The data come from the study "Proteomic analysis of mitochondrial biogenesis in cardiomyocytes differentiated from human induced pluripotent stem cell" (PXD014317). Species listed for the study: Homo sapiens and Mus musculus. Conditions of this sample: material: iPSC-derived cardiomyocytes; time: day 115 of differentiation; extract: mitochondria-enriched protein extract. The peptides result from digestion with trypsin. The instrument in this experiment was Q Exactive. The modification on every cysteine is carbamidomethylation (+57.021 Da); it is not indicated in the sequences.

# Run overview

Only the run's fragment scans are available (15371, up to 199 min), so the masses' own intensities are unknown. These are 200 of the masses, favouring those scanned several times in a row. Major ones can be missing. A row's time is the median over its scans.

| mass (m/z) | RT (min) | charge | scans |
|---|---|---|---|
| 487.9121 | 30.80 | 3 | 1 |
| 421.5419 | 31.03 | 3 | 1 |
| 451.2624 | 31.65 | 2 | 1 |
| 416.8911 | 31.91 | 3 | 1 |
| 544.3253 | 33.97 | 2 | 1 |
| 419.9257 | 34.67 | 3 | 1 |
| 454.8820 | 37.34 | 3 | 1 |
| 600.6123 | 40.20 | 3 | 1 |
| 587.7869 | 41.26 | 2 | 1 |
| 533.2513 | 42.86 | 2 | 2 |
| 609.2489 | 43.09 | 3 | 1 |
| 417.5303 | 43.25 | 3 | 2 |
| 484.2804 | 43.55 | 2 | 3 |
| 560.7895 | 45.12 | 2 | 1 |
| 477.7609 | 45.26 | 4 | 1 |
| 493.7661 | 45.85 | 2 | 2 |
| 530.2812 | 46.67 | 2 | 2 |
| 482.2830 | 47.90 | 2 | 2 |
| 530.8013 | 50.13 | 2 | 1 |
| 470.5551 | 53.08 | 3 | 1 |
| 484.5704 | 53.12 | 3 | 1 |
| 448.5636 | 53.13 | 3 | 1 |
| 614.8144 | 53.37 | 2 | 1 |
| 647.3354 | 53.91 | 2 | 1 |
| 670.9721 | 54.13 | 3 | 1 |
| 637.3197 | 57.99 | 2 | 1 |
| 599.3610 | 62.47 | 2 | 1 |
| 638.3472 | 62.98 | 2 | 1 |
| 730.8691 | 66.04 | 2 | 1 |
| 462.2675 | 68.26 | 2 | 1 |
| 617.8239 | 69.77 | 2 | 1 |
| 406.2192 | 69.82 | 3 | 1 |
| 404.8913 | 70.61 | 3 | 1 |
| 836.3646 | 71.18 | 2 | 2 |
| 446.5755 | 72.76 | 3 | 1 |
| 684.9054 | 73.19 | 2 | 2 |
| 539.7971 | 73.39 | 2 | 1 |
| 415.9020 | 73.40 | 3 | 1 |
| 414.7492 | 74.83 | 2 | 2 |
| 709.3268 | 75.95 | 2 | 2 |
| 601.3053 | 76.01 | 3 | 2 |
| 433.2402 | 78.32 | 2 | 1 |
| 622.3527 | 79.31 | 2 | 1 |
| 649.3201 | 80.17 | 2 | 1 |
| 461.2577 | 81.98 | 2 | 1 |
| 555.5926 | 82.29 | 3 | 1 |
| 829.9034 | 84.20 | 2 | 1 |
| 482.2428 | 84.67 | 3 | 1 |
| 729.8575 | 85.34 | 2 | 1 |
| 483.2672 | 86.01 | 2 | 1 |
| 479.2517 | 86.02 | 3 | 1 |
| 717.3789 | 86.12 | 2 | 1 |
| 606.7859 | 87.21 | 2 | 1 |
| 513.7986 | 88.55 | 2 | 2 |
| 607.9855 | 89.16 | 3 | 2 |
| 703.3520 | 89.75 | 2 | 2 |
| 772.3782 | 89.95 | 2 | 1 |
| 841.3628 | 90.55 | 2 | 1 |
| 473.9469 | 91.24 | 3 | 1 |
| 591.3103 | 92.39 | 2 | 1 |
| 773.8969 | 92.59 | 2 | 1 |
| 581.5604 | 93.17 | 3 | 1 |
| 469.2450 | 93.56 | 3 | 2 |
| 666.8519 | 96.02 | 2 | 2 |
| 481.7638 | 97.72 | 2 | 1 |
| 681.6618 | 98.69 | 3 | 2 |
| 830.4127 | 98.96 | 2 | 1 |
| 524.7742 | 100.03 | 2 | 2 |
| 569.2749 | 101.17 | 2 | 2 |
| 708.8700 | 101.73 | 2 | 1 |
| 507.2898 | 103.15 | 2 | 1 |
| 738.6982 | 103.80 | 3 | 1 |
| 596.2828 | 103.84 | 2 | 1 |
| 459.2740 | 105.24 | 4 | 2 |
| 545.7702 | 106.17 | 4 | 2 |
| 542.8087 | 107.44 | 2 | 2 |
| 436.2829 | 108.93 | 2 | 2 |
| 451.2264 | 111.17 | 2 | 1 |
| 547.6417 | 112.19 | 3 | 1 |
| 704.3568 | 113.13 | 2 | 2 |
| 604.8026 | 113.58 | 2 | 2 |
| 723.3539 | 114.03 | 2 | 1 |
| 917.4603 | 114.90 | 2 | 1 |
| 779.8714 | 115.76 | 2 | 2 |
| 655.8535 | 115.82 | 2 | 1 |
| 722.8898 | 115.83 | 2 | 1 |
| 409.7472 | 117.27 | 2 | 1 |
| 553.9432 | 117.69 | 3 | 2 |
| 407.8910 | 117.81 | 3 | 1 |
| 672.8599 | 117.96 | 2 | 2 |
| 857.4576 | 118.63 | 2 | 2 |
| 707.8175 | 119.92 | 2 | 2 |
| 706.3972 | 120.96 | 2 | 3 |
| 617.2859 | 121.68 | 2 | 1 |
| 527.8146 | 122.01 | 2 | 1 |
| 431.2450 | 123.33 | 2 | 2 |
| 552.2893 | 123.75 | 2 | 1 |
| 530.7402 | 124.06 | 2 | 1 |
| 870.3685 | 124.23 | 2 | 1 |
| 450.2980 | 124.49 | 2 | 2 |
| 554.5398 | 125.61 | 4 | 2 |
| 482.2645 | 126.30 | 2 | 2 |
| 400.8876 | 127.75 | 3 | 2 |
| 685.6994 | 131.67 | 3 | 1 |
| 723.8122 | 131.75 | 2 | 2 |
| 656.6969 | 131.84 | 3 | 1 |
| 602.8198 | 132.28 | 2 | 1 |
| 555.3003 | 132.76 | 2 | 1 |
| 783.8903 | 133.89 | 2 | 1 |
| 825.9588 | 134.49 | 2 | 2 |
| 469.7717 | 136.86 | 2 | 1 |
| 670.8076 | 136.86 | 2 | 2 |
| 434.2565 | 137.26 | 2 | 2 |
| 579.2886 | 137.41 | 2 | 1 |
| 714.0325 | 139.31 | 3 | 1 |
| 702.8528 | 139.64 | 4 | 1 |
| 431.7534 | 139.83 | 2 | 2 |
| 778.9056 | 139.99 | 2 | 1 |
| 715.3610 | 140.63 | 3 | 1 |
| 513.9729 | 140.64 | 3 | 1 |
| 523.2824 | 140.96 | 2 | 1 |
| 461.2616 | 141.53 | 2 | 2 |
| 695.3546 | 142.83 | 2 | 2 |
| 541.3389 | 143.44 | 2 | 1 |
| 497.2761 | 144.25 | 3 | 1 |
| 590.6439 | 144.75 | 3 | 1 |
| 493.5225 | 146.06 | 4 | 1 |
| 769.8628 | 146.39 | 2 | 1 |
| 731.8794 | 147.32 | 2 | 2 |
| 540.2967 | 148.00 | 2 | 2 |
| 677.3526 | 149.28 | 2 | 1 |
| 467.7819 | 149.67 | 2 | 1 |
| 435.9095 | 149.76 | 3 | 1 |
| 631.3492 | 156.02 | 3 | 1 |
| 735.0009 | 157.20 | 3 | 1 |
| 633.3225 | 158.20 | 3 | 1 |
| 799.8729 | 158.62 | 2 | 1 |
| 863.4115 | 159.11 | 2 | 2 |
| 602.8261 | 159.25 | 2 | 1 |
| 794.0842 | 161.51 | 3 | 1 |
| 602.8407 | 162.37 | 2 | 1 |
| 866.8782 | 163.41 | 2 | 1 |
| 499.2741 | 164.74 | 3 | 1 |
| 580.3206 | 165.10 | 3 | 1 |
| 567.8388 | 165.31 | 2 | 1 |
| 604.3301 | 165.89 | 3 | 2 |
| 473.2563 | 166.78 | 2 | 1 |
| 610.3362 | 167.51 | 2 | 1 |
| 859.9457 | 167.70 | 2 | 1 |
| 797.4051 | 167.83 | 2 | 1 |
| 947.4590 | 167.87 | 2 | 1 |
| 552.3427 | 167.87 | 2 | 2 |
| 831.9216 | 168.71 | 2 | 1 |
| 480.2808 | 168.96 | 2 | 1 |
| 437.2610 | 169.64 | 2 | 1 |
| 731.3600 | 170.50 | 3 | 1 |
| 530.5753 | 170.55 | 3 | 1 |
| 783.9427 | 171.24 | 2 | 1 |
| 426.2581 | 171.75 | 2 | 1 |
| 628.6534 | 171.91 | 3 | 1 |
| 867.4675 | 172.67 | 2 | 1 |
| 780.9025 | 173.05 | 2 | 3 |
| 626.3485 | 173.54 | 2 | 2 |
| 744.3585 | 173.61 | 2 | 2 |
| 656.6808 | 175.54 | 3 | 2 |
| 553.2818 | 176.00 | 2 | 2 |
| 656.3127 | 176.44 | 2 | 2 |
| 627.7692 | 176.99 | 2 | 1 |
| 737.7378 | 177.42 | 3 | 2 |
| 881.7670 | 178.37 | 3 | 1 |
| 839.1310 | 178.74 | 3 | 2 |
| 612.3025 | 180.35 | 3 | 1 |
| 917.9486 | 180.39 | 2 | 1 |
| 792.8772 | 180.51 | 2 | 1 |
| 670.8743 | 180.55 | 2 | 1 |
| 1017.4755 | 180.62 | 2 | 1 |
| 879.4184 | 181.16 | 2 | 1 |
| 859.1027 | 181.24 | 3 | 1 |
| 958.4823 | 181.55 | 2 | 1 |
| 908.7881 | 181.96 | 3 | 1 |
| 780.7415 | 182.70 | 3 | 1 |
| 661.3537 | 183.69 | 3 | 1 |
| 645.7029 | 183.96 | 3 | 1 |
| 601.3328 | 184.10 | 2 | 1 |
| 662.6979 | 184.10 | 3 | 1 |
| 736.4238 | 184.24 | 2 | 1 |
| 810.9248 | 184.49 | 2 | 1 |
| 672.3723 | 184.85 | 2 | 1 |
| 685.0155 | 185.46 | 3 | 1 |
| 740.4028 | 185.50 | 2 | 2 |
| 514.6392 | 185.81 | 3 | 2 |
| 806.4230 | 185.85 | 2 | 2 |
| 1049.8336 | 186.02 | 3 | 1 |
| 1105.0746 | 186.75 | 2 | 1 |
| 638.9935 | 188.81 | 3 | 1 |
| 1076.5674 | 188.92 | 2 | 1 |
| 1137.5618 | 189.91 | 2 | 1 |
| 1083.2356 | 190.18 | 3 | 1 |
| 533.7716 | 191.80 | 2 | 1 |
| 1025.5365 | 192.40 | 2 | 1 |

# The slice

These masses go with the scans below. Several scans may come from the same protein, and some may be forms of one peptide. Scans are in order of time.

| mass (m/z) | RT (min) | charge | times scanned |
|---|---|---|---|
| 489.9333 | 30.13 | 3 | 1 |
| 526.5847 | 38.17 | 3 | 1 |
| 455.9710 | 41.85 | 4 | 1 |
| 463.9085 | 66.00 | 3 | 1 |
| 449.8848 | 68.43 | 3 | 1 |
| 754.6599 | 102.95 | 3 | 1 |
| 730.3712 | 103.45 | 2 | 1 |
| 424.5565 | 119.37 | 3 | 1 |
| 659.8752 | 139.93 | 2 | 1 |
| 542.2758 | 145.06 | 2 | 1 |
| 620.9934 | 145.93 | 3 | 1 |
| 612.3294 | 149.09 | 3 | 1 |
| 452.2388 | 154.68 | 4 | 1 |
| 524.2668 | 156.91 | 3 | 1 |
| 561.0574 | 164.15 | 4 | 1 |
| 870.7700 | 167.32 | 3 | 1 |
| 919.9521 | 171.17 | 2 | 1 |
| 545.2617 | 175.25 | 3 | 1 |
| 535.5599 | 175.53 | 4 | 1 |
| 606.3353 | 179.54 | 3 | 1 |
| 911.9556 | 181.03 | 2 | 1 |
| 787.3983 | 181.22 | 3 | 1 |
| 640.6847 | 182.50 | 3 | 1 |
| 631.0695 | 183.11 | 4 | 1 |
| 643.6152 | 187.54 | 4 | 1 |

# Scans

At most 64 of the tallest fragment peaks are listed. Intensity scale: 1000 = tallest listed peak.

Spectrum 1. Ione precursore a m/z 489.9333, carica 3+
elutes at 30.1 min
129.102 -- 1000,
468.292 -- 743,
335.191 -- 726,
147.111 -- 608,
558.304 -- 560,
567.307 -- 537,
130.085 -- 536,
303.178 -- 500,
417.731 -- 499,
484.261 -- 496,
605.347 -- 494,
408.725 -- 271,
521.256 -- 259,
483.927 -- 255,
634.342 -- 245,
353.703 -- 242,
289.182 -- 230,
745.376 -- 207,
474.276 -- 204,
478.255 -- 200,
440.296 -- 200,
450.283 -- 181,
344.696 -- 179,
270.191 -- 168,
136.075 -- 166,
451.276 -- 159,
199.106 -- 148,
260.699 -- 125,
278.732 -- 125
Marked peaks:
y1 +K 147.111
y3 +TS 335.191
y5 +AD 521.256
y6 +L 634.342
b2 +RL 270.191
b4 +PT 468.292
b5 +H 605.347
b5++ 303.178
b6++ +T 353.703
b7++ +Q 417.731
b8++ +L 474.276
b10++ +AD 567.307
y1-H2O 129.102
y1-NH3 130.085
y7-NH3 745.376
b4-H2O 450.283
b6-H2O++ 344.696
b7-H2O++ 408.725
b10-H2O++ 558.304
a4 440.296
prec-H2O+++ 483.927
prec-NH3+++ 484.261
int PT 199.106
Candidates:
1) RLPTHTQLADTSK [99%]
From: Muscular LMNA-interacting protein (MLIP, Q5VWP3)

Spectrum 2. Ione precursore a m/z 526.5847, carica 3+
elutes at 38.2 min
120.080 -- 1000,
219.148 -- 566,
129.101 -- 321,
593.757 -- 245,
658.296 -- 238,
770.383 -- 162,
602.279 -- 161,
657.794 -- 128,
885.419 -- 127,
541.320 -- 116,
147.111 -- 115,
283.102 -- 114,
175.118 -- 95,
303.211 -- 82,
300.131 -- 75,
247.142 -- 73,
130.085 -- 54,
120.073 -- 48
Marked peaks:
y1 +K 147.111
y2 +R 303.211
y4 +TH 541.320
y6 +ND 770.383
y7 +D 885.419
y10++ +GNF 602.279
b2 +VF 247.142
y1-H2O 129.101
y1-NH3 130.085
y10-NH3++ 593.757
y11-NH3++ 657.794
a2 219.148
F immonium 120.080
Candidates:
1) VFQGNFDNDTHRK [99%]
From: EGF-like repeat and discoidin I-like domain-containing protein 3 (EDIL3, O43854)

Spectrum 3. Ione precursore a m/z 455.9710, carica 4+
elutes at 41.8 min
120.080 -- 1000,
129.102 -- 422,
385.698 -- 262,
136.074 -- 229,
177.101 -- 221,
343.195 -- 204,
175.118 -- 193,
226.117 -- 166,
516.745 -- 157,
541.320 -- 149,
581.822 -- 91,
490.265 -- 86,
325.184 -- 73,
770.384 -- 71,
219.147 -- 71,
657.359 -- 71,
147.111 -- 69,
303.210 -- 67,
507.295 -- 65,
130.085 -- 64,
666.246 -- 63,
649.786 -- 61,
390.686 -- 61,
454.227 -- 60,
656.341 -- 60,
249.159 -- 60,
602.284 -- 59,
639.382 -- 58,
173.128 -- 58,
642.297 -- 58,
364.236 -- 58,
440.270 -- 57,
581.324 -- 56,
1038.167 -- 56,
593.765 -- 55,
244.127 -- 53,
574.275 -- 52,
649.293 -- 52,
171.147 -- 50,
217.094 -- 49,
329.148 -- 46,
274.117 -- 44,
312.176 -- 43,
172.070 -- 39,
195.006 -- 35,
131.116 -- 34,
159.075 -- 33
Against scan 2, this peptide measures about 243.12 Da heavier. Recurring here: scan 2's y1, y2, y4, y6 and y10++. Shifted by that mass: that scan's b2 to 490.265 (b4 here).
Marked peaks:
y1 +K 147.111
y2 +R 303.210
y3 +H 440.270
y4 +T 541.320
y5 +D 656.341
y6 +N 770.384
y6++ 385.698
y8++ +FD 516.745
y10++ +GN 602.284
b2 +DK 244.127
b3 +V 343.195
b4 +F 490.265
y1-H2O 129.102
y1-NH3 130.085
y10-NH3++ 593.765
b2-H2O 226.117
b3-H2O 325.184
int GN 172.070
F immonium 120.080
Candidates:
1) DKVFQGNFDNDTHRK [99%]
From: EGF-like repeat and discoidin I-like domain-containing protein 3 (EDIL3, O43854)

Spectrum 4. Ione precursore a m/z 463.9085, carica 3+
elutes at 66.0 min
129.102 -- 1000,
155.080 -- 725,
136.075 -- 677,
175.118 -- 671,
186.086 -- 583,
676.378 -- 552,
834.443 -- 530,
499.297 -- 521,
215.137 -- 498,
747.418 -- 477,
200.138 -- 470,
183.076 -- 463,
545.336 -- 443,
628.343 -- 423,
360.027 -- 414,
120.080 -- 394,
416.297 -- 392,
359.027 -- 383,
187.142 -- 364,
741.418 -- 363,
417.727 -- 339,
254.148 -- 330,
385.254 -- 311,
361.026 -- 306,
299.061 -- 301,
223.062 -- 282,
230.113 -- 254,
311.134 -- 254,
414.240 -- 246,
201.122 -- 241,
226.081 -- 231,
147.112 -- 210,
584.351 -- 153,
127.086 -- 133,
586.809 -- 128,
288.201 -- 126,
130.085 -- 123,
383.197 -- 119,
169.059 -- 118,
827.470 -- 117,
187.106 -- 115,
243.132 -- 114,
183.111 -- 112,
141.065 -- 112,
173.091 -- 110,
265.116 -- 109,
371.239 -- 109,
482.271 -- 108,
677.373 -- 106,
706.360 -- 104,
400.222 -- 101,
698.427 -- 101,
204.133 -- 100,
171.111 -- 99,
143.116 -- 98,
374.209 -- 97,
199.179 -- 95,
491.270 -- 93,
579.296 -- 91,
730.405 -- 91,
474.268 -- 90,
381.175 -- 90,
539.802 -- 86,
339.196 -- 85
Marked peaks:
y1 +K 147.112
y3 +IR 416.297
y4 +E 545.336
y5 +M 676.378
y6 +A 747.418
y6++ 374.209
y7 +S 834.443
y7++ 417.727
y8++ +L 474.268
y1-H2O 129.102
y1-NH3 130.085
y3-NH3++ 200.138
y10-NH3++ 586.809
b2-H2O 183.076
b3-H2O 311.134
a2 173.091
Candidates:
1) EAQNLSAMEIRK [99%]
From: Isoleucine--tRNA ligase, mitochondrial (IARS2, Q9NSE4)

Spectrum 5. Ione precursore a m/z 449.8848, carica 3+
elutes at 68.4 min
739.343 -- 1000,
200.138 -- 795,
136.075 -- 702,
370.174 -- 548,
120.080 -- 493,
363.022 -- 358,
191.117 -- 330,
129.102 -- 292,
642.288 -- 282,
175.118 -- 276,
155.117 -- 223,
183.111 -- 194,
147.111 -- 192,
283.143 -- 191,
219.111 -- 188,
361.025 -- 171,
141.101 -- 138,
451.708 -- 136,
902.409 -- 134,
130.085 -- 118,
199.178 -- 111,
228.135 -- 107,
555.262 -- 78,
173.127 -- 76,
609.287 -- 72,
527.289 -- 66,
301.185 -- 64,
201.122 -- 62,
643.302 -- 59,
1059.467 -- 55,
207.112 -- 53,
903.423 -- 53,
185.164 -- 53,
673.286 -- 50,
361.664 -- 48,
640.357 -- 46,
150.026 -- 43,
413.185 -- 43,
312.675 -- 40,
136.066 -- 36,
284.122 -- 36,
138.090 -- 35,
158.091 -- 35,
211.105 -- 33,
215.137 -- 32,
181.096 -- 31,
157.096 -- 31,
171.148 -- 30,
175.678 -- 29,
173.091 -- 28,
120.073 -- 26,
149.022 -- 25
Marked peaks:
y1 +R 175.118
y4 +NHE 555.262
y5 +S 642.288
y6 +P 739.343
y6++ 370.174
y7 +Y 902.409
y7++ 451.708
b2 +NI 228.135
y1-NH3 158.091
y6-NH3++ 361.664
b2-NH3 211.105
a2 200.138
int AF-CO 191.117
int AF 219.111
F immonium 120.080
Y immonium 136.075
Candidates:
1) NIAFYPSNHER [99%]
From: Solute carrier family 12 member 4 (SLC12A4, Q9UP95)

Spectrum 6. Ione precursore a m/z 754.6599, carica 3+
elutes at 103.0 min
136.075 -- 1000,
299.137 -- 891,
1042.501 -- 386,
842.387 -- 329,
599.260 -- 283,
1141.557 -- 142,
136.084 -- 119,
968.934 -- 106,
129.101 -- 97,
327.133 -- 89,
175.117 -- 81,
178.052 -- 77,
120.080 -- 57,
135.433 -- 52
Marked peaks:
y1 +R 175.117
y4 +YCT 599.260
y6 +KD 842.387
y8 +SL 1042.501
y9 +V 1141.557
b2 +YY 327.133
a2 299.137
Y immonium 136.075
Candidates:
1) YYTSASGDEM[Oxidation]VSLKDYCTR [90%]
From: Heat shock protein HSP 90-alpha (HSP90AA1, P07900)

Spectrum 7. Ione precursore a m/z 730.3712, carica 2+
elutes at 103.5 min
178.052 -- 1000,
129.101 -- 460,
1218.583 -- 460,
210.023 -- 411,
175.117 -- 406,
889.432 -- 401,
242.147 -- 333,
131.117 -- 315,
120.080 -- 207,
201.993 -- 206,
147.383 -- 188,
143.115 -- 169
Marked peaks:
y1 +R 175.117
y8 889.432
y11 +SLE 1218.583
b2 +LQ 242.147
Candidates:
1) LQSLEQETGDIAR [65%]
From: Obscurin (OBSCN, Q5VST9), if the peptide is right

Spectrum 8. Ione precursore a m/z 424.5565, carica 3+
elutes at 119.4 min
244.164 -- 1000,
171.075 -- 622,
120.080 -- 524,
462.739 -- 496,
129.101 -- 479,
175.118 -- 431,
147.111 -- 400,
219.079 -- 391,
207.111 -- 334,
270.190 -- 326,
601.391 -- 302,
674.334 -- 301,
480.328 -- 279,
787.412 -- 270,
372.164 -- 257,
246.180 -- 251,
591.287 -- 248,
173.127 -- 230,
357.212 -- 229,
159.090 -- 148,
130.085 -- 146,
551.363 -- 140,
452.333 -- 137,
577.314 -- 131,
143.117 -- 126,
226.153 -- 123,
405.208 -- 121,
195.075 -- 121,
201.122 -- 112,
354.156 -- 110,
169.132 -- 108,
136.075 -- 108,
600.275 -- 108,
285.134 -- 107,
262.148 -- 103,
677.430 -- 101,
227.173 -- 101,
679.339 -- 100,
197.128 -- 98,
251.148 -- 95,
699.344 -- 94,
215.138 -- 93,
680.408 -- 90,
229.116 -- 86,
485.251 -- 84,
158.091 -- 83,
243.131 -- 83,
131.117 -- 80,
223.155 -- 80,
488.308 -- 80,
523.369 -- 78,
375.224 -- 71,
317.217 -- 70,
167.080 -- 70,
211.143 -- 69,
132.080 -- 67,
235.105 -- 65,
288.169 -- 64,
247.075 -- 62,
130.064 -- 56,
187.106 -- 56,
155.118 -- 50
Marked peaks:
y1 +K 147.111
y2 +P 244.164
y3++ +E 187.106
y6 +DVS 674.334
y7 +L 787.412
y8++ +H 462.739
b2 +LS 201.122
b4 +FH 485.251
b4++ 243.131
y1-H2O 129.101
y1-NH3 130.085
y2-H2O 226.153
a2 173.127
int SFH-H2O 354.156
int SFH 372.164
F immonium 120.080
Candidates:
1) LSFHLDVSEPK [99%]
From: Obscurin (OBSCN, Q5VST9)

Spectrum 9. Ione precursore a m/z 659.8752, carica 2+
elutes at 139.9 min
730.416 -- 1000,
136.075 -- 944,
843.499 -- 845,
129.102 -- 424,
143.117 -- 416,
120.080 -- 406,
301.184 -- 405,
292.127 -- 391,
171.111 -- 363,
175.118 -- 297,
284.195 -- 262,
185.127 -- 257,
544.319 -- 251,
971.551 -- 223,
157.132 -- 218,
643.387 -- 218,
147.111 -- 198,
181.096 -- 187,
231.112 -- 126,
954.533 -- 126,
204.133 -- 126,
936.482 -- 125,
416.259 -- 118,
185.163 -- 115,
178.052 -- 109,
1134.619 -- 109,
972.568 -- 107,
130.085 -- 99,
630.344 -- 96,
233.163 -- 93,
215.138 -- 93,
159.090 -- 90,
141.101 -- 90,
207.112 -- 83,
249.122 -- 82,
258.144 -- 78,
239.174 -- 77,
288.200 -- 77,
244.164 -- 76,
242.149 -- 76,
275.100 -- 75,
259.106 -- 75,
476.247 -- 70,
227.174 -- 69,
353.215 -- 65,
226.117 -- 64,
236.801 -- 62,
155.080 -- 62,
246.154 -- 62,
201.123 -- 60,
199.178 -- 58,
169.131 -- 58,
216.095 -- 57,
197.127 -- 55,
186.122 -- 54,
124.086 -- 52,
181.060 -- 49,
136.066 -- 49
Marked peaks:
y1 +R 175.118
y2 +A 246.154
y4 +GL 416.259
y5 +Q 544.319
y6 +V 643.387
y7 +S 730.416
y8 +L 843.499
y9 +Q 971.551
y10 +Y 1134.619
b2 +IA 185.127
b4 +YQ 476.247
y9-NH3 954.533
a2 157.132
int GL-CO 143.117
int GL 171.111
int LS 201.123
int QL 242.149
int YQ 292.127
Y immonium 136.075
Candidates:
1) IAYQLSVQGLAR [99%]
From: Obscurin (OBSCN, Q5VST9)

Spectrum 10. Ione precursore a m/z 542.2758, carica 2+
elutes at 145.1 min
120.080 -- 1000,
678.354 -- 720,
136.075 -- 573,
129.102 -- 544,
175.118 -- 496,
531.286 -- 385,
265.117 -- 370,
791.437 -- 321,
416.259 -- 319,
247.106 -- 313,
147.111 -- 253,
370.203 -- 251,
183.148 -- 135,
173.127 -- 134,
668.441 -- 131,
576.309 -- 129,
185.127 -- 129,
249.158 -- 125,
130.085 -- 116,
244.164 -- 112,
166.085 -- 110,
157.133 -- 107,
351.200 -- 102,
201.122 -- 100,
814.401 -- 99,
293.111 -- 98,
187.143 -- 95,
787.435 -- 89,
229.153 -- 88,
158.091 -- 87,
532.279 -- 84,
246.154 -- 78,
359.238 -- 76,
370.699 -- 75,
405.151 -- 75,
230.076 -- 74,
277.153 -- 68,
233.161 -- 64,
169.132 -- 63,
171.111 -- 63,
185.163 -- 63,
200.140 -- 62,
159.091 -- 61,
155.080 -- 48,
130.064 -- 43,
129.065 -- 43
Marked peaks:
y1 +R 175.118
y3 +QL 416.259
y4 +D 531.286
y5 +F 678.354
y6 +I 791.437
b2 +EY 293.111
y1-NH3 158.091
a2 265.117
int YI-CO 249.158
int YI 277.153
F immonium 120.080
Y immonium 136.075
Candidates:
1) EYIFDQLR [99%]
From: Cytosolic phospholipase A2 gamma (PLA2G4C, Q9UP65)

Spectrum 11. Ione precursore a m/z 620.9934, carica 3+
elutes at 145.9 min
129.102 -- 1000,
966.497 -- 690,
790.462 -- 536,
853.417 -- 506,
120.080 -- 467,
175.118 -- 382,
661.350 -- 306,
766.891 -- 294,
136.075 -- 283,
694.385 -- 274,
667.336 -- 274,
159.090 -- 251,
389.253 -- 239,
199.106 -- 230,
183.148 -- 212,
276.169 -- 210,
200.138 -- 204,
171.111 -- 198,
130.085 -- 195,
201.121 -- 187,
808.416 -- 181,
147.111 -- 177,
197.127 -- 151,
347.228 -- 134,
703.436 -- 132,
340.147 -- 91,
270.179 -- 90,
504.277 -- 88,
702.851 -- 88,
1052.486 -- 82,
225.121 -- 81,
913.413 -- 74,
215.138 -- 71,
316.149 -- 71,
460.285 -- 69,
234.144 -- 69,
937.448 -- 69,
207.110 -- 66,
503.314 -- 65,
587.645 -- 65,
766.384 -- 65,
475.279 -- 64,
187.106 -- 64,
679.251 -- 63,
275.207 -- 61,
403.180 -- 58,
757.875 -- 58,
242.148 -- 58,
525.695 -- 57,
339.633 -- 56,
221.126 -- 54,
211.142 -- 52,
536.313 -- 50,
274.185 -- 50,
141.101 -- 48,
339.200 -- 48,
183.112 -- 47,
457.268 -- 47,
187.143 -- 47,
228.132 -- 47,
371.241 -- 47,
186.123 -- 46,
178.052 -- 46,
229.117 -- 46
Marked peaks:
y1 +K 147.111
y2 +S 234.144
y3 +L 347.228
y4 +Q 475.279
y6 +GE 661.350
y7 +F 808.416
y8 +E 937.448
y9 +D 1052.486
b2 +TP 199.106
b13++ 757.875
y1-H2O 129.102
y1-NH3 130.085
y4-H2O 457.268
y12-NH3++ 702.851
y13-H2O++ 766.384
a2 171.111
int PLQ 339.200
F immonium 120.080
Candidates:
1) TPLQQKLDEFGEQLSK [99%]
From: Sarcoplasmic/endoplasmic reticulum calcium ATPase 2 (ATP2A2, P16615) (or a close relative)
Looks chimeric with: FKLWYTLDR (2+), giving y1 175.118, b2 276.169, b3 389.253, y4 504.277, y5 667.336, y6 853.417, y7 966.497

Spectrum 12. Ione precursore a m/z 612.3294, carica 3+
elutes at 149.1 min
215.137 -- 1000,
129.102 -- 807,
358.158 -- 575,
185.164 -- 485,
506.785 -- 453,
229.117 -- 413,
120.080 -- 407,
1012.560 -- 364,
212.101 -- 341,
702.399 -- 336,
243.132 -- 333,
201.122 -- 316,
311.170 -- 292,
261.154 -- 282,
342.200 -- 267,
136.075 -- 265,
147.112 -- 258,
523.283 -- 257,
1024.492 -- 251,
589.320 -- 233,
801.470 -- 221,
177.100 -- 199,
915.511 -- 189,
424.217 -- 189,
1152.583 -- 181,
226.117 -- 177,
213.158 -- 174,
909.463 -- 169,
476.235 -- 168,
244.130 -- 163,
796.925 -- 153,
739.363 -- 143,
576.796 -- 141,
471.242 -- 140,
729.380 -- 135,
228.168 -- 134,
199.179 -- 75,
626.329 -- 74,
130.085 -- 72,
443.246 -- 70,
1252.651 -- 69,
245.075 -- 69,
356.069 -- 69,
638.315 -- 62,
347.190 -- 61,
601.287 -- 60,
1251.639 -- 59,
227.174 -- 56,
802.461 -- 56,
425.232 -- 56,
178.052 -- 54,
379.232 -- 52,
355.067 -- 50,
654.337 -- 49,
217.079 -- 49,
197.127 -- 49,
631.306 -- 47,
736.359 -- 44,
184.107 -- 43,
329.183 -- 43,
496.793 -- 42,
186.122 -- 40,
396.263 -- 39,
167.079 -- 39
Marked peaks:
y1 +K 147.112
y2 +N 261.154
y3 +Y 424.217
y4 +V 523.283
y5 +D 638.315
y6 +T 739.363
y8 +GL 909.463
y9 +D 1024.492
y10 +K 1152.583
y10++ 576.796
y11++ +V 626.329
y14++ +DLI 796.925
b2 +LE 243.132
b3 +D 358.158
b4 +L 471.242
y1-H2O 129.102
y1-NH3 130.085
y2-NH3 244.130
a2 215.137
a4 443.246
int DLI 342.200
Y immonium 136.075
Candidates:
1) LEDLIVKDGLTDVYNK [99%]
From: Acetyl-CoA acetyltransferase, mitochondrial (ACAT1, P24752)

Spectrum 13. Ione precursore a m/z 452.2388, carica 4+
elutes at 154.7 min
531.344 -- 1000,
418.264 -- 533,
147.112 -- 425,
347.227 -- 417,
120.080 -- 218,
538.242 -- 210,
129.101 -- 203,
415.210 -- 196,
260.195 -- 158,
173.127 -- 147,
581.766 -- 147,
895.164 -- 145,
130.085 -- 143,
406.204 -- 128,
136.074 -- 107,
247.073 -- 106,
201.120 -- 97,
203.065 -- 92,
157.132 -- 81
Marked peaks:
y1 +K 147.112
y2 +L 260.195
y3 +S 347.227
y4 +A 418.264
y5 +L 531.344
b7++ 415.210
b9++ +MD 538.242
b10++ +S 581.766
y1-H2O 129.101
y1-NH3 130.085
y4-NH3++ 201.120
b7-H2O++ 406.204
int SD 203.065
int DM 247.073
Candidates:
1) RKDLNSDMDSILASLK [99%]
From: Trifunctional enzyme subunit alpha, mitochondrial (HADHA, P40939)

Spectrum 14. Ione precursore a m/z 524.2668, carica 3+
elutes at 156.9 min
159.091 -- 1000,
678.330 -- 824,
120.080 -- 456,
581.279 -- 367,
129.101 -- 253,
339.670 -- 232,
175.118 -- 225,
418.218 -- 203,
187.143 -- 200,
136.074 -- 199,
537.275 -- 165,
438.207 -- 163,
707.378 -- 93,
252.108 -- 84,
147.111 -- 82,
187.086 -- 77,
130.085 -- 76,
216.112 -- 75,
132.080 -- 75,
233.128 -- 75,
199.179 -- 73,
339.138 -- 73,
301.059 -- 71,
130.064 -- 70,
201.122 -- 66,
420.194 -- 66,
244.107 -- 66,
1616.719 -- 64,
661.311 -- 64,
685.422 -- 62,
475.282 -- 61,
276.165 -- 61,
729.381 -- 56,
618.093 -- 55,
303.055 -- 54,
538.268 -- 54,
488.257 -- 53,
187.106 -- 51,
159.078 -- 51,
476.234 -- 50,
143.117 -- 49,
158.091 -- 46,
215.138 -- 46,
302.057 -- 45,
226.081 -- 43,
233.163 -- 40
Marked peaks:
y1 +R 175.118
y3 +GW 418.218
y4 +Y 581.279
y5 +P 678.330
y5++ 339.670
b2 +HN 252.108
b3 +S 339.138
b4 +V 438.207
b5 +V 537.275
b7 +LG 707.378
y1-NH3 158.091
y5-NH3 661.311
b4-H2O 420.194
int SV 187.106
int GW-CO 216.112
int GW 244.107
Y immonium 136.074
W immonium 159.091
Candidates:
1) HNSVVLGWPYGWR [99%]
From: Solute carrier family 12 member 4 (SLC12A4, Q9UP95)

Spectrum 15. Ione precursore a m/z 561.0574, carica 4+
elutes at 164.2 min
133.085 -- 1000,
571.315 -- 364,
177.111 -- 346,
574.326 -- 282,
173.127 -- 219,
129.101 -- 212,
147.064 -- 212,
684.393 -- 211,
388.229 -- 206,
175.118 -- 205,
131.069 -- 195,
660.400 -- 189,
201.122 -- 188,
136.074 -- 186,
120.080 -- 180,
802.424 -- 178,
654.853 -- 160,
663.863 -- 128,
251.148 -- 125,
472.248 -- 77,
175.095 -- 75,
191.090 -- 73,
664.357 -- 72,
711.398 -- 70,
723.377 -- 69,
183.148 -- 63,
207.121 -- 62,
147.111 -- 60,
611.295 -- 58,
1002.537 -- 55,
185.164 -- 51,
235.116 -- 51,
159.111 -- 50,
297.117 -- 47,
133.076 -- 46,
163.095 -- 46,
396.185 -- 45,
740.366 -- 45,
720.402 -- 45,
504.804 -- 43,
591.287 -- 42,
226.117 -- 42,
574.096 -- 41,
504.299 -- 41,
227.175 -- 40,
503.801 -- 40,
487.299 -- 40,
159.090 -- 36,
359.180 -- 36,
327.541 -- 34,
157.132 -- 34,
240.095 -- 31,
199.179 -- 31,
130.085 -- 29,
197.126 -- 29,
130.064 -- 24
Marked peaks:
y1 +R 175.118
y3 +VN 388.229
y4 +V 487.299
y5 +S 574.326
y7 +PM 802.424
y9 +SL 1002.537
b4 472.248
b5 +V 571.315
b6 +I 684.393
b12++ 663.863
b13++ +L 720.402
b12-H2O++ 654.853
b13-H2O++ 711.398
F immonium 120.080
Candidates:
1) RSEVVILFSAHSLPMSVVNR [99%]
From: Ferrochelatase, mitochondrial (FECH, P22830)

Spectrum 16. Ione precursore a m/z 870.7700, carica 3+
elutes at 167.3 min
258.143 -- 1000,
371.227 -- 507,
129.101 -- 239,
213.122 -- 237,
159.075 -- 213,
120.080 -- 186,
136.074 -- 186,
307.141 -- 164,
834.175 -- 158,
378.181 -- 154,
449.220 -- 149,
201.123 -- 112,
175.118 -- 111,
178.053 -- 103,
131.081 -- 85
Marked peaks:
y2 +CK 307.141
y3 +A 378.181
y4 +A 449.220
b2 +SA 159.075
b3 +V 258.143
b4 +L 371.227
y1-H2O 129.101
a2 131.081
int IS 201.123
F immonium 120.080
Candidates:
1) SAVLISSKPGCFIAGADINM[Oxidation]LAACK [90%]
From: Trifunctional enzyme subunit alpha, mitochondrial (HADHA, P40939)

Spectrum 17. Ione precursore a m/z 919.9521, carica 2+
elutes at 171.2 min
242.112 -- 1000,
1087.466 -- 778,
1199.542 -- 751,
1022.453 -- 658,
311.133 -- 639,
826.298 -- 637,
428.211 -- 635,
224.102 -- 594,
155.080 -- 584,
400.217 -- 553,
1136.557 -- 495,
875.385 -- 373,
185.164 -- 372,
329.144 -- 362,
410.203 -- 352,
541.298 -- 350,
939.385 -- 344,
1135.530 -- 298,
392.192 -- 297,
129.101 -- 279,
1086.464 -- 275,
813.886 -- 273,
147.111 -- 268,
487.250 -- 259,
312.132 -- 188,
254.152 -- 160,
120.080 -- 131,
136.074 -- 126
Marked peaks:
y1 +K 147.111
y6 826.298
y7 +L 939.385
y8 +F 1086.464
y9 +L 1199.542
y14++ 813.886
b6 541.298
y1-H2O 129.101
y4-CH4SO 487.250
y8-CH4SO 1022.453
a2 185.164
int PGS-H2O 224.102
int PGS 242.112
int PGSS 329.144
int PGSSV 428.211
F immonium 120.080
Candidates:
1) VLPGSSVLFLCDM[Oxidation]QEK [90%]
From: Isochorismatase domain-containing protein 2 (ISOC2, Q96AB3)

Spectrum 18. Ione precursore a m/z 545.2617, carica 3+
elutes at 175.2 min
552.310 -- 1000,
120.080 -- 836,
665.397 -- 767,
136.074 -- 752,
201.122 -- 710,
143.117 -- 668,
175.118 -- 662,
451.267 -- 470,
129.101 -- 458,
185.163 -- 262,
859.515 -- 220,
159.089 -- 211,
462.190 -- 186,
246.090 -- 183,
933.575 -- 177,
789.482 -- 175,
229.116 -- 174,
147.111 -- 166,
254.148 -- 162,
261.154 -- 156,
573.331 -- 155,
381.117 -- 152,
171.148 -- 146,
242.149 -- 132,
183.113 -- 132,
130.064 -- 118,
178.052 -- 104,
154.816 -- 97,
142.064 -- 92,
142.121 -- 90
Marked peaks:
y1 +R 175.118
y3 +IY 451.267
y4 +T 552.310
y5 +I 665.397
b3 +YCG 381.117
Y immonium 136.074
Candidates:
1) YCGLCDSIITIYR [90%]
From: Mitochondrial carrier homolog 2 (MTCH2, Q9Y6C9)

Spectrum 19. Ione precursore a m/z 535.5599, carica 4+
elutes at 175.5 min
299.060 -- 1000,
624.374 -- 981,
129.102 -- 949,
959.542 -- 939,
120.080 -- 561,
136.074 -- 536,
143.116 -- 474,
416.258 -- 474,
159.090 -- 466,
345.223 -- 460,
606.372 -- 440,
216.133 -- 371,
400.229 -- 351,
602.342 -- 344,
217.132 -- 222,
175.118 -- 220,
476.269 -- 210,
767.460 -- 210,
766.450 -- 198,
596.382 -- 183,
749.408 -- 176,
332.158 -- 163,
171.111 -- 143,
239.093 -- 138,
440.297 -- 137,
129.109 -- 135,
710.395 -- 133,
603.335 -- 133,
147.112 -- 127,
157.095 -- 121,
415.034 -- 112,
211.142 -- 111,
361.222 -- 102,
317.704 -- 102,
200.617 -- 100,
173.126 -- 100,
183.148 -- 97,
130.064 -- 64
Marked peaks:
y1 +R 175.118
y3 +GL 345.223
y4 +A 416.258
y5 +W 602.342
y6 +F 749.408
y8 +PL 959.542
b2 +GL 171.111
b4 +LR 440.297
b6 +PS 624.374
b7++ +P 361.222
b6-H2O 606.372
a2 143.116
a6 596.382
int PL-CO 183.148
int PL 211.142
int SK 216.133
int PFS 332.158
F immonium 120.080
W immonium 159.090
Candidates:
1) GLLRPSPPFSKPLFWAGLR [99%]
From: Protoporphyrinogen oxidase (PPOX, P50336)

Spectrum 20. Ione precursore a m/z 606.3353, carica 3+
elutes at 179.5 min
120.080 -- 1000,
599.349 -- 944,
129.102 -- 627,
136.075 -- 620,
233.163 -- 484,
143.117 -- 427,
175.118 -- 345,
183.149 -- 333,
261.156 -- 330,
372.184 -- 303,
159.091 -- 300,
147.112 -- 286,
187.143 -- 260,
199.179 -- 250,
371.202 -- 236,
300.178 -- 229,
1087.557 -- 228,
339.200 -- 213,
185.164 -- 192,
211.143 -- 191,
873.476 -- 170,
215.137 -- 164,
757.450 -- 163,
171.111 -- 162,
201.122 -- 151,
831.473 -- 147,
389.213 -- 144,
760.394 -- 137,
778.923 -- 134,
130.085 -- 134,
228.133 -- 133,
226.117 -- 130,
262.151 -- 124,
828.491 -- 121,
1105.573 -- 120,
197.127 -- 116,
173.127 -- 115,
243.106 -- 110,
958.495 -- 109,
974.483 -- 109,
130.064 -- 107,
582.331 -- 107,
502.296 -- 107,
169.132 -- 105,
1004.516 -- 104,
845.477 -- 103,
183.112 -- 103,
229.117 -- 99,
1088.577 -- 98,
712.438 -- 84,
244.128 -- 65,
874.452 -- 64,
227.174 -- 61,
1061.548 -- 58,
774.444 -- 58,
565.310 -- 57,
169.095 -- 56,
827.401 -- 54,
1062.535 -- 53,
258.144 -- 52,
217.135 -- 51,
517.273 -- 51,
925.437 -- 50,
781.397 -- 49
Marked peaks:
y1 +K 147.112
y3 +QN 389.213
y4 +I 502.296
y5 +P 599.349
y5++ 300.178
y6 +L 712.438
b2 +LF 261.156
b6 760.394
b7 +L 873.476
b8 +M 1004.516
b9 +T 1105.573
b13++ 778.923
y1-H2O 129.102
y1-NH3 130.085
y2-NH3 244.128
y3-H2O 371.202
y3-NH3 372.184
b9-H2O 1087.557
a2 233.163
int LP-CO 183.149
int TL-CO 187.143
int TL-H2O 197.127
int LD-CO 201.122
int LP 211.143
int TL 215.137
int LD 229.117
int QN 243.106
int PIQ 339.200
F immonium 120.080
Candidates:
1) LFLDRDLMTLPIQNK [99%]
From: Ferrochelatase, mitochondrial (FECH, P22830)

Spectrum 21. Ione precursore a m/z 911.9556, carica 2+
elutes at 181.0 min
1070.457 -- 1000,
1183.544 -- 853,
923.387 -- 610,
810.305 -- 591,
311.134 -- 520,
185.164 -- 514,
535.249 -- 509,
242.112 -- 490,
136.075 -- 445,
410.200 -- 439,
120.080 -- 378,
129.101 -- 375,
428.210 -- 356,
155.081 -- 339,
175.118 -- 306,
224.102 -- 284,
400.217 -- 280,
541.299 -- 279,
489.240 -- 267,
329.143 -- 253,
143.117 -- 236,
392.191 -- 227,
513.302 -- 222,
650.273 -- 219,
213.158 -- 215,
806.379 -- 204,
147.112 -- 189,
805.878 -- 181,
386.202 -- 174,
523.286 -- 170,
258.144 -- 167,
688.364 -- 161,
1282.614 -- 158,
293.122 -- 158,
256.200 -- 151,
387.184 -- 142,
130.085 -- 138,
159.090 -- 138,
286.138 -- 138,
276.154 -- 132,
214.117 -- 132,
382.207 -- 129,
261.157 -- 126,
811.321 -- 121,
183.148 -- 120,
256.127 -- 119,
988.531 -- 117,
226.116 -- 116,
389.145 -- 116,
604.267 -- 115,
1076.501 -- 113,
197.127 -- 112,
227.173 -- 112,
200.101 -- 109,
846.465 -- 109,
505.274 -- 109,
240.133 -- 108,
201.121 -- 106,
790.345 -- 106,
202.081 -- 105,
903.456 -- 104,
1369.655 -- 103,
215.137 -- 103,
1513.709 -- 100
Relative to scan 17, this peptide measures about 15.99 Da lighter. Shared peaks include scan 17's b6 and y1. Shifted by that mass, divided by the ion's charge: scan 17's y6 to 810.305, y7 to 923.387, y8 to 1070.457, y9 to 1183.544, y14++ to 805.878.
Marked peaks:
y1 +K 147.112
y2 +E 276.154
y4 +MQ 535.249
y5 +D 650.273
y6 +C 810.305
y7 +L 923.387
y8 +F 1070.457
y9 +L 1183.544
y10 +V 1282.614
y11 +S 1369.655
y13 +GS 1513.709
y14++ +P 805.878
b2 +VL 213.158
b6 541.299
y1-H2O 129.101
y1-NH3 130.085
y2-H2O 258.144
y3-H2O 386.202
y3-NH3 387.184
b6-H2O 523.286
a2 185.164
a6 513.302
int PG 155.081
int PGS-H2O 224.102
int PGS 242.112
int LF 261.157
int PGSS 329.143
int LCD 389.145
int PGSSV 428.210
F immonium 120.080
y14++ isotope 806.379
Candidates:
1) VLPGSSVLFLCDMQEK [99%]
From: Isochorismatase domain-containing protein 2 (ISOC2, Q96AB3)

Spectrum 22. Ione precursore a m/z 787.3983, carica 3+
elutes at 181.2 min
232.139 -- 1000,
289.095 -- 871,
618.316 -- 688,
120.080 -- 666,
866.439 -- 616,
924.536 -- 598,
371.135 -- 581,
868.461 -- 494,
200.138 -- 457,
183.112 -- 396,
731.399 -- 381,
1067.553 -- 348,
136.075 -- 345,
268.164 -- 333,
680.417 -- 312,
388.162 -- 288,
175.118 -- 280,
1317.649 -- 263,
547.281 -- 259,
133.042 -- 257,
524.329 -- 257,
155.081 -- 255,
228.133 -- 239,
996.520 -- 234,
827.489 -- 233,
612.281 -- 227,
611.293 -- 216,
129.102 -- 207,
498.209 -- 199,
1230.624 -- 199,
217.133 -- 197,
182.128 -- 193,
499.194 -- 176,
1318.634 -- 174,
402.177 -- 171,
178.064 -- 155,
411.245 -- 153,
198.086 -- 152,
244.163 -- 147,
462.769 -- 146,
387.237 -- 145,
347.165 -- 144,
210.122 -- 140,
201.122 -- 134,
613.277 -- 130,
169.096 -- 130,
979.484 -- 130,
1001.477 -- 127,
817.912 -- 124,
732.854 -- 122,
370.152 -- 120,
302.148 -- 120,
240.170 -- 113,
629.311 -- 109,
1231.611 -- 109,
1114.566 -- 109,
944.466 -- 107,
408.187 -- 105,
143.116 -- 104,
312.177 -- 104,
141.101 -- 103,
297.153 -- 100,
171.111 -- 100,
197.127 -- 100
Marked peaks:
y1 +R 175.118
y2 +G 232.139
y3 +D 347.165
y5 +SI 547.281
y6 +A 618.316
y7 +I 731.399
y8 +H 868.461
y9 +Q 996.520
y10 +A 1067.553
y11 +Y 1230.624
y12 +S 1317.649
y13++ +F 732.854
y15++ +GL 817.912
y16++ +P 866.439
b2 +QV 228.133
b3 +C 388.162
y9-NH3 979.484
b2-H2O 210.122
b3-H2O 370.152
b3-NH3 371.135
b4-H2O 498.209
b4-NH3 499.194
b5-H2O 611.293
b5-NH3 612.281
a2 200.138
int GL-CO 143.116
int PG 155.081
int GL 171.111
int SI-H2O 183.112
int SI 201.122
int LPG 268.164
int CQ 289.095
int CQL 402.177
F immonium 120.080
C(cam) immonium 133.042
Y immonium 136.075
Candidates:
1) QVCQLPGLFSYAQHIASIDGR [99%]
From: Mitochondrial carrier homolog 2 (MTCH2, Q9Y6C9)

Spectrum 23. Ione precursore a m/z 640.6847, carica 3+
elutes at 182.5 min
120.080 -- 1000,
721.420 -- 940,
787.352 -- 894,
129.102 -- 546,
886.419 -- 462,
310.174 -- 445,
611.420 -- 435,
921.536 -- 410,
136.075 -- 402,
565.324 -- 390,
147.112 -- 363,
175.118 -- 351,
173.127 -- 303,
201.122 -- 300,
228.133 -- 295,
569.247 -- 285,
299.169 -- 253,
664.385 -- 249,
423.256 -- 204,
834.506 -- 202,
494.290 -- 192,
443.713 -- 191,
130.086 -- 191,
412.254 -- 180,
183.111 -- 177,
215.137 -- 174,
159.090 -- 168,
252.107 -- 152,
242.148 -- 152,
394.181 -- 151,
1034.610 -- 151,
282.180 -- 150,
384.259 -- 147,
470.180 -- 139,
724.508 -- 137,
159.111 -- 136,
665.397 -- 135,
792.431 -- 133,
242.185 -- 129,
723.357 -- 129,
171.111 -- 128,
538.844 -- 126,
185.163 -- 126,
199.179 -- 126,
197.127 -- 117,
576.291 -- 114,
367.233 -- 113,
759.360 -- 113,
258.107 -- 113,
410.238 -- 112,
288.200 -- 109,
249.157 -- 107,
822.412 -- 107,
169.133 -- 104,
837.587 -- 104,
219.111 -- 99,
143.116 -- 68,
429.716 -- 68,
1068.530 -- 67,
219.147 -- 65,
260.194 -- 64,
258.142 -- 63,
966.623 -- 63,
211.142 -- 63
Marked peaks:
y1 +K 147.112
y2 +Y 310.174
y3 +L 423.256
y4 +A 494.290
y7 +GVA 721.420
y8 +L 834.506
y9 +S 921.536
y10 +L 1034.610
b2 +NH 252.107
b4 +M[Oxidation]A 470.180
b5 +V 569.247
b7 +AF 787.352
b7++ 394.181
b8 +V 886.419
b8++ 443.713
y1-H2O 129.102
y1-NH3 130.086
b7-CH4SO 723.357
b10-H2O 1068.530
a7 759.360
int AV-CO 143.116
int AV 171.111
int LS-CO 173.127
int LS-H2O 183.111
int LS 201.122
int AF 219.111
int GVA 228.133
int AVA 242.148
int SLG 258.142
int GVAA 299.169
F immonium 120.080
Y immonium 136.075
Candidates:
1) NHM[Oxidation]AVAFVLSLGVAALYK [99%]
From: Cytochrome c oxidase subunit 6C (COX6C, P09669)

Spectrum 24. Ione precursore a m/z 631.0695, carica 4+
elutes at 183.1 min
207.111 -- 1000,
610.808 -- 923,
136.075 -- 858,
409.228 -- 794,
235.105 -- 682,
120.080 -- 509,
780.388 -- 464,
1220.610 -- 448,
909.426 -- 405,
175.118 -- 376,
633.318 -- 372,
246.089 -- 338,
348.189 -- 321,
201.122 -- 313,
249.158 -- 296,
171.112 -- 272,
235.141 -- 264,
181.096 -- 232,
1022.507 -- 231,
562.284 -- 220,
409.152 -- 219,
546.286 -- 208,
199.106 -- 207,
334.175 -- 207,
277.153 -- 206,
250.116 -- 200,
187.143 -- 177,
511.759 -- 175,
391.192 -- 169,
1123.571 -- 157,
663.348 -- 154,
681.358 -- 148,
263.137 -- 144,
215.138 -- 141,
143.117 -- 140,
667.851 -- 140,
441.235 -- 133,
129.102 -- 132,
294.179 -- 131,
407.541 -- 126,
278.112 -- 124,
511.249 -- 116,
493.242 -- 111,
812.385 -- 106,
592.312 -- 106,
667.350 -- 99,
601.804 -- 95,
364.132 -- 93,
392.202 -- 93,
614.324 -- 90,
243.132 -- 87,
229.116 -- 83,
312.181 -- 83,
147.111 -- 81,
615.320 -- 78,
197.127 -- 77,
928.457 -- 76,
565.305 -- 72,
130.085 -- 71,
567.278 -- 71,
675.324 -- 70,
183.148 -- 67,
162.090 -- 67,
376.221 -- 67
Marked peaks:
y1 +R 175.118
y3 +PH 409.228
y4 +H 546.286
y5 +S 633.318
y6 +F 780.388
y7 +E 909.426
y8 +L 1022.507
y8++ 511.759
y9++ +T 562.284
y10 +P 1220.610
y10++ 610.808
y10+++ 407.541
y11++ +L 667.350
b2 +SF 235.105
b3 +I 348.189
b4 +Y 511.249
b6 +VA 681.358
y3-NH3 392.202
y10-H2O++ 601.804
b4-H2O 493.242
b5-H2O 592.312
b6-H2O 663.348
a2 207.111
int VA-CO 143.117
int VA 171.112
int PT-H2O 181.096
int TL-CO 187.143
int TL-H2O 197.127
int PT 199.106
int TL 215.138
int YV-CO 235.141
int LE 243.132
int MN 246.089
int IY-CO 249.158
int NY-CO 250.116
int YV 263.137
int IY 277.153
int NY 278.112
int YVA 334.175
int IYV 376.221
int NYL 391.192
int MNY 409.152
int PTLE 441.235
F immonium 120.080
Y immonium 136.075
y11++ isotope 667.851
Candidates:
1) SFIYVAVMNYLPTLEFSHPHR [99%]
From: 5'-3' exonuclease PLD3 (PLD3, Q8IV08)

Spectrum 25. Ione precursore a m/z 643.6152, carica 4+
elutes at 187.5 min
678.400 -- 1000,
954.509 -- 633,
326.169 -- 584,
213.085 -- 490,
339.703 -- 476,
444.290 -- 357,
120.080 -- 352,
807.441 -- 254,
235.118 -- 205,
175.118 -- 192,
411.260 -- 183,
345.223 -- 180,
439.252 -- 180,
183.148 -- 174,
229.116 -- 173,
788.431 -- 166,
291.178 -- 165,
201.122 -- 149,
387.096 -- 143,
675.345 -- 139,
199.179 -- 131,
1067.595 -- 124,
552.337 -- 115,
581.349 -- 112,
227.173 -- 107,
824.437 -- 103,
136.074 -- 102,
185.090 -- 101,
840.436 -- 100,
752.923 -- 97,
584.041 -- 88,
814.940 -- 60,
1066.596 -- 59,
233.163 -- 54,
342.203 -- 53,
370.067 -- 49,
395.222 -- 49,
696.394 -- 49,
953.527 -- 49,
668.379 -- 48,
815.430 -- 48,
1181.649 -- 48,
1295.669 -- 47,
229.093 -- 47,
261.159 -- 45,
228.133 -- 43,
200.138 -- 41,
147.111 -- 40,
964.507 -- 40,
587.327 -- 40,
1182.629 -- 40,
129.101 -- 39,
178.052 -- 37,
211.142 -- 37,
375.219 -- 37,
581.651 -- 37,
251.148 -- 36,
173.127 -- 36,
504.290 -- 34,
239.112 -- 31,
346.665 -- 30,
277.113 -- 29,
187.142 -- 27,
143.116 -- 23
Marked peaks:
y1 +R 175.118
y3 +AV 345.223
y4 +V 444.290
y5 +H 581.349
y5++ 291.178
y6 +P 678.400
y6++ 339.703
y7 +E 807.441
y8 +F 954.509
y9 +I 1067.595
y10 +N 1181.649
y11 +N 1295.669
y15+++ 587.327
b2 +LP 211.142
b3 +D 326.169
b4 +L 439.252
b5 +I 552.337
b13++ 752.923
y7-H2O++ 395.222
y14-H2O++ 814.940
y14-NH3++ 815.430
a2 183.148
a4 411.260
int PD-CO 185.090
int LI-CO 199.179
int LN-CO 200.138
int DL-CO 201.122
int PD 213.085
int LI 227.173
int LN 228.133
int NN 229.093
int DL 229.116
int IF-CO 233.163
int PH 235.118
int HT 239.112
int LH 251.148
int IF 261.159
int PHVAV 504.290
F immonium 120.080
Candidates:
1) LPDLIIFLHTLNNIFEPHVAVR [99%]
From: Small ribosomal subunit protein uS2m (MRPS2, Q9Y399)

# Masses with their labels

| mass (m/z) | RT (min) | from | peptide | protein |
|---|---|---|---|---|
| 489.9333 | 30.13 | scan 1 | RLPTHTQLADTSK | MLIP |
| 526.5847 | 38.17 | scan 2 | VFQGNFDNDTHRK | EDIL3 |
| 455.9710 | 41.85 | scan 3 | DKVFQGNFDNDTHRK | EDIL3 |
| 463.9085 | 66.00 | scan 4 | EAQNLSAMEIRK | IARS2 |
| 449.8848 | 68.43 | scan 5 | NIAFYPSNHER | SLC12A4 |
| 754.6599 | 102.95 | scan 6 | YYTSASGDEM[Oxidation]VSLKDYCTR | HSP90AA1 |
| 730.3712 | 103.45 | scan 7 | LQSLEQETGDIAR (uncertain) | OBSCN, if the peptide is right |
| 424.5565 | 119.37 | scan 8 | LSFHLDVSEPK | OBSCN |
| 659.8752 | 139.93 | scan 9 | IAYQLSVQGLAR | OBSCN |
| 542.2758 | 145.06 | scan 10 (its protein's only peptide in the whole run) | EYIFDQLR | PLA2G4C (rests on one peptide) |
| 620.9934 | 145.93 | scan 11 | TPLQQKLDEFGEQLSK | ATP2A2 (or a close relative) |
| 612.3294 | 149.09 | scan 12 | LEDLIVKDGLTDVYNK | ACAT1 |
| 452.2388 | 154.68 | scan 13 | RKDLNSDMDSILASLK | HADHA |
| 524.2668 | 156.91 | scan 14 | HNSVVLGWPYGWR | SLC12A4 |
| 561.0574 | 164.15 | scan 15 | RSEVVILFSAHSLPMSVVNR | FECH |
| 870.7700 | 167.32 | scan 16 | SAVLISSKPGCFIAGADINM[Oxidation]LAACK | HADHA |
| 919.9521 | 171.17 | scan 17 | VLPGSSVLFLCDM[Oxidation]QEK | ISOC2 |
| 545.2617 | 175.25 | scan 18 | YCGLCDSIITIYR | MTCH2 |
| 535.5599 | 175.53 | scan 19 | GLLRPSPPFSKPLFWAGLR | PPOX |
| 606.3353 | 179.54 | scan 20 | LFLDRDLMTLPIQNK | FECH |
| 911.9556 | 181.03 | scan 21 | VLPGSSVLFLCDMQEK | ISOC2 |
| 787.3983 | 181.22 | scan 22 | QVCQLPGLFSYAQHIASIDGR | MTCH2 |
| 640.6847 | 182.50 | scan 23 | NHM[Oxidation]AVAFVLSLGVAALYK | COX6C |
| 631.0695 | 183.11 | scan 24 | SFIYVAVMNYLPTLEFSHPHR | PLD3 |
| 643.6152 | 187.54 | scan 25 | LPDLIIFLHTLNNIFEPHVAVR | MRPS2 |

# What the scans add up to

- Scans 2 and 3: 2 peptides of EGF-like repeat and discoidin I-like domain-containing protein 3 (EDIL3, O43854). These scans cover residues 430-444 of its 480 residues.
- Scans 5 and 14: 2 peptides of Solute carrier family 12 member 4 (SLC12A4, Q9UP95). These scans cover residues 788-800 and 830-840 of its 1085 residues.
- Scans 8 and 9: 2 peptides of Obscurin (OBSCN, Q5VST9). These scans cover residues 785-796 and 1337-1347 of its 7968 residues. Scan 7 may belong here too.
- Scans 13 and 16: 2 peptides of Trifunctional enzyme subunit alpha, mitochondrial (HADHA, P40939). These scans cover residues 87-111 and 645-660 of its 763 residues.
- Scans 15 and 20: 2 peptides of Ferrochelatase, mitochondrial (FECH, P22830). These scans cover residues 92-106 and 253-272 of its 423 residues.
- Scans 18 and 22: 2 peptides of Mitochondrial carrier homolog 2 (MTCH2, Q9Y6C9). These scans cover residues 47-67 and 159-171 of its 303 residues.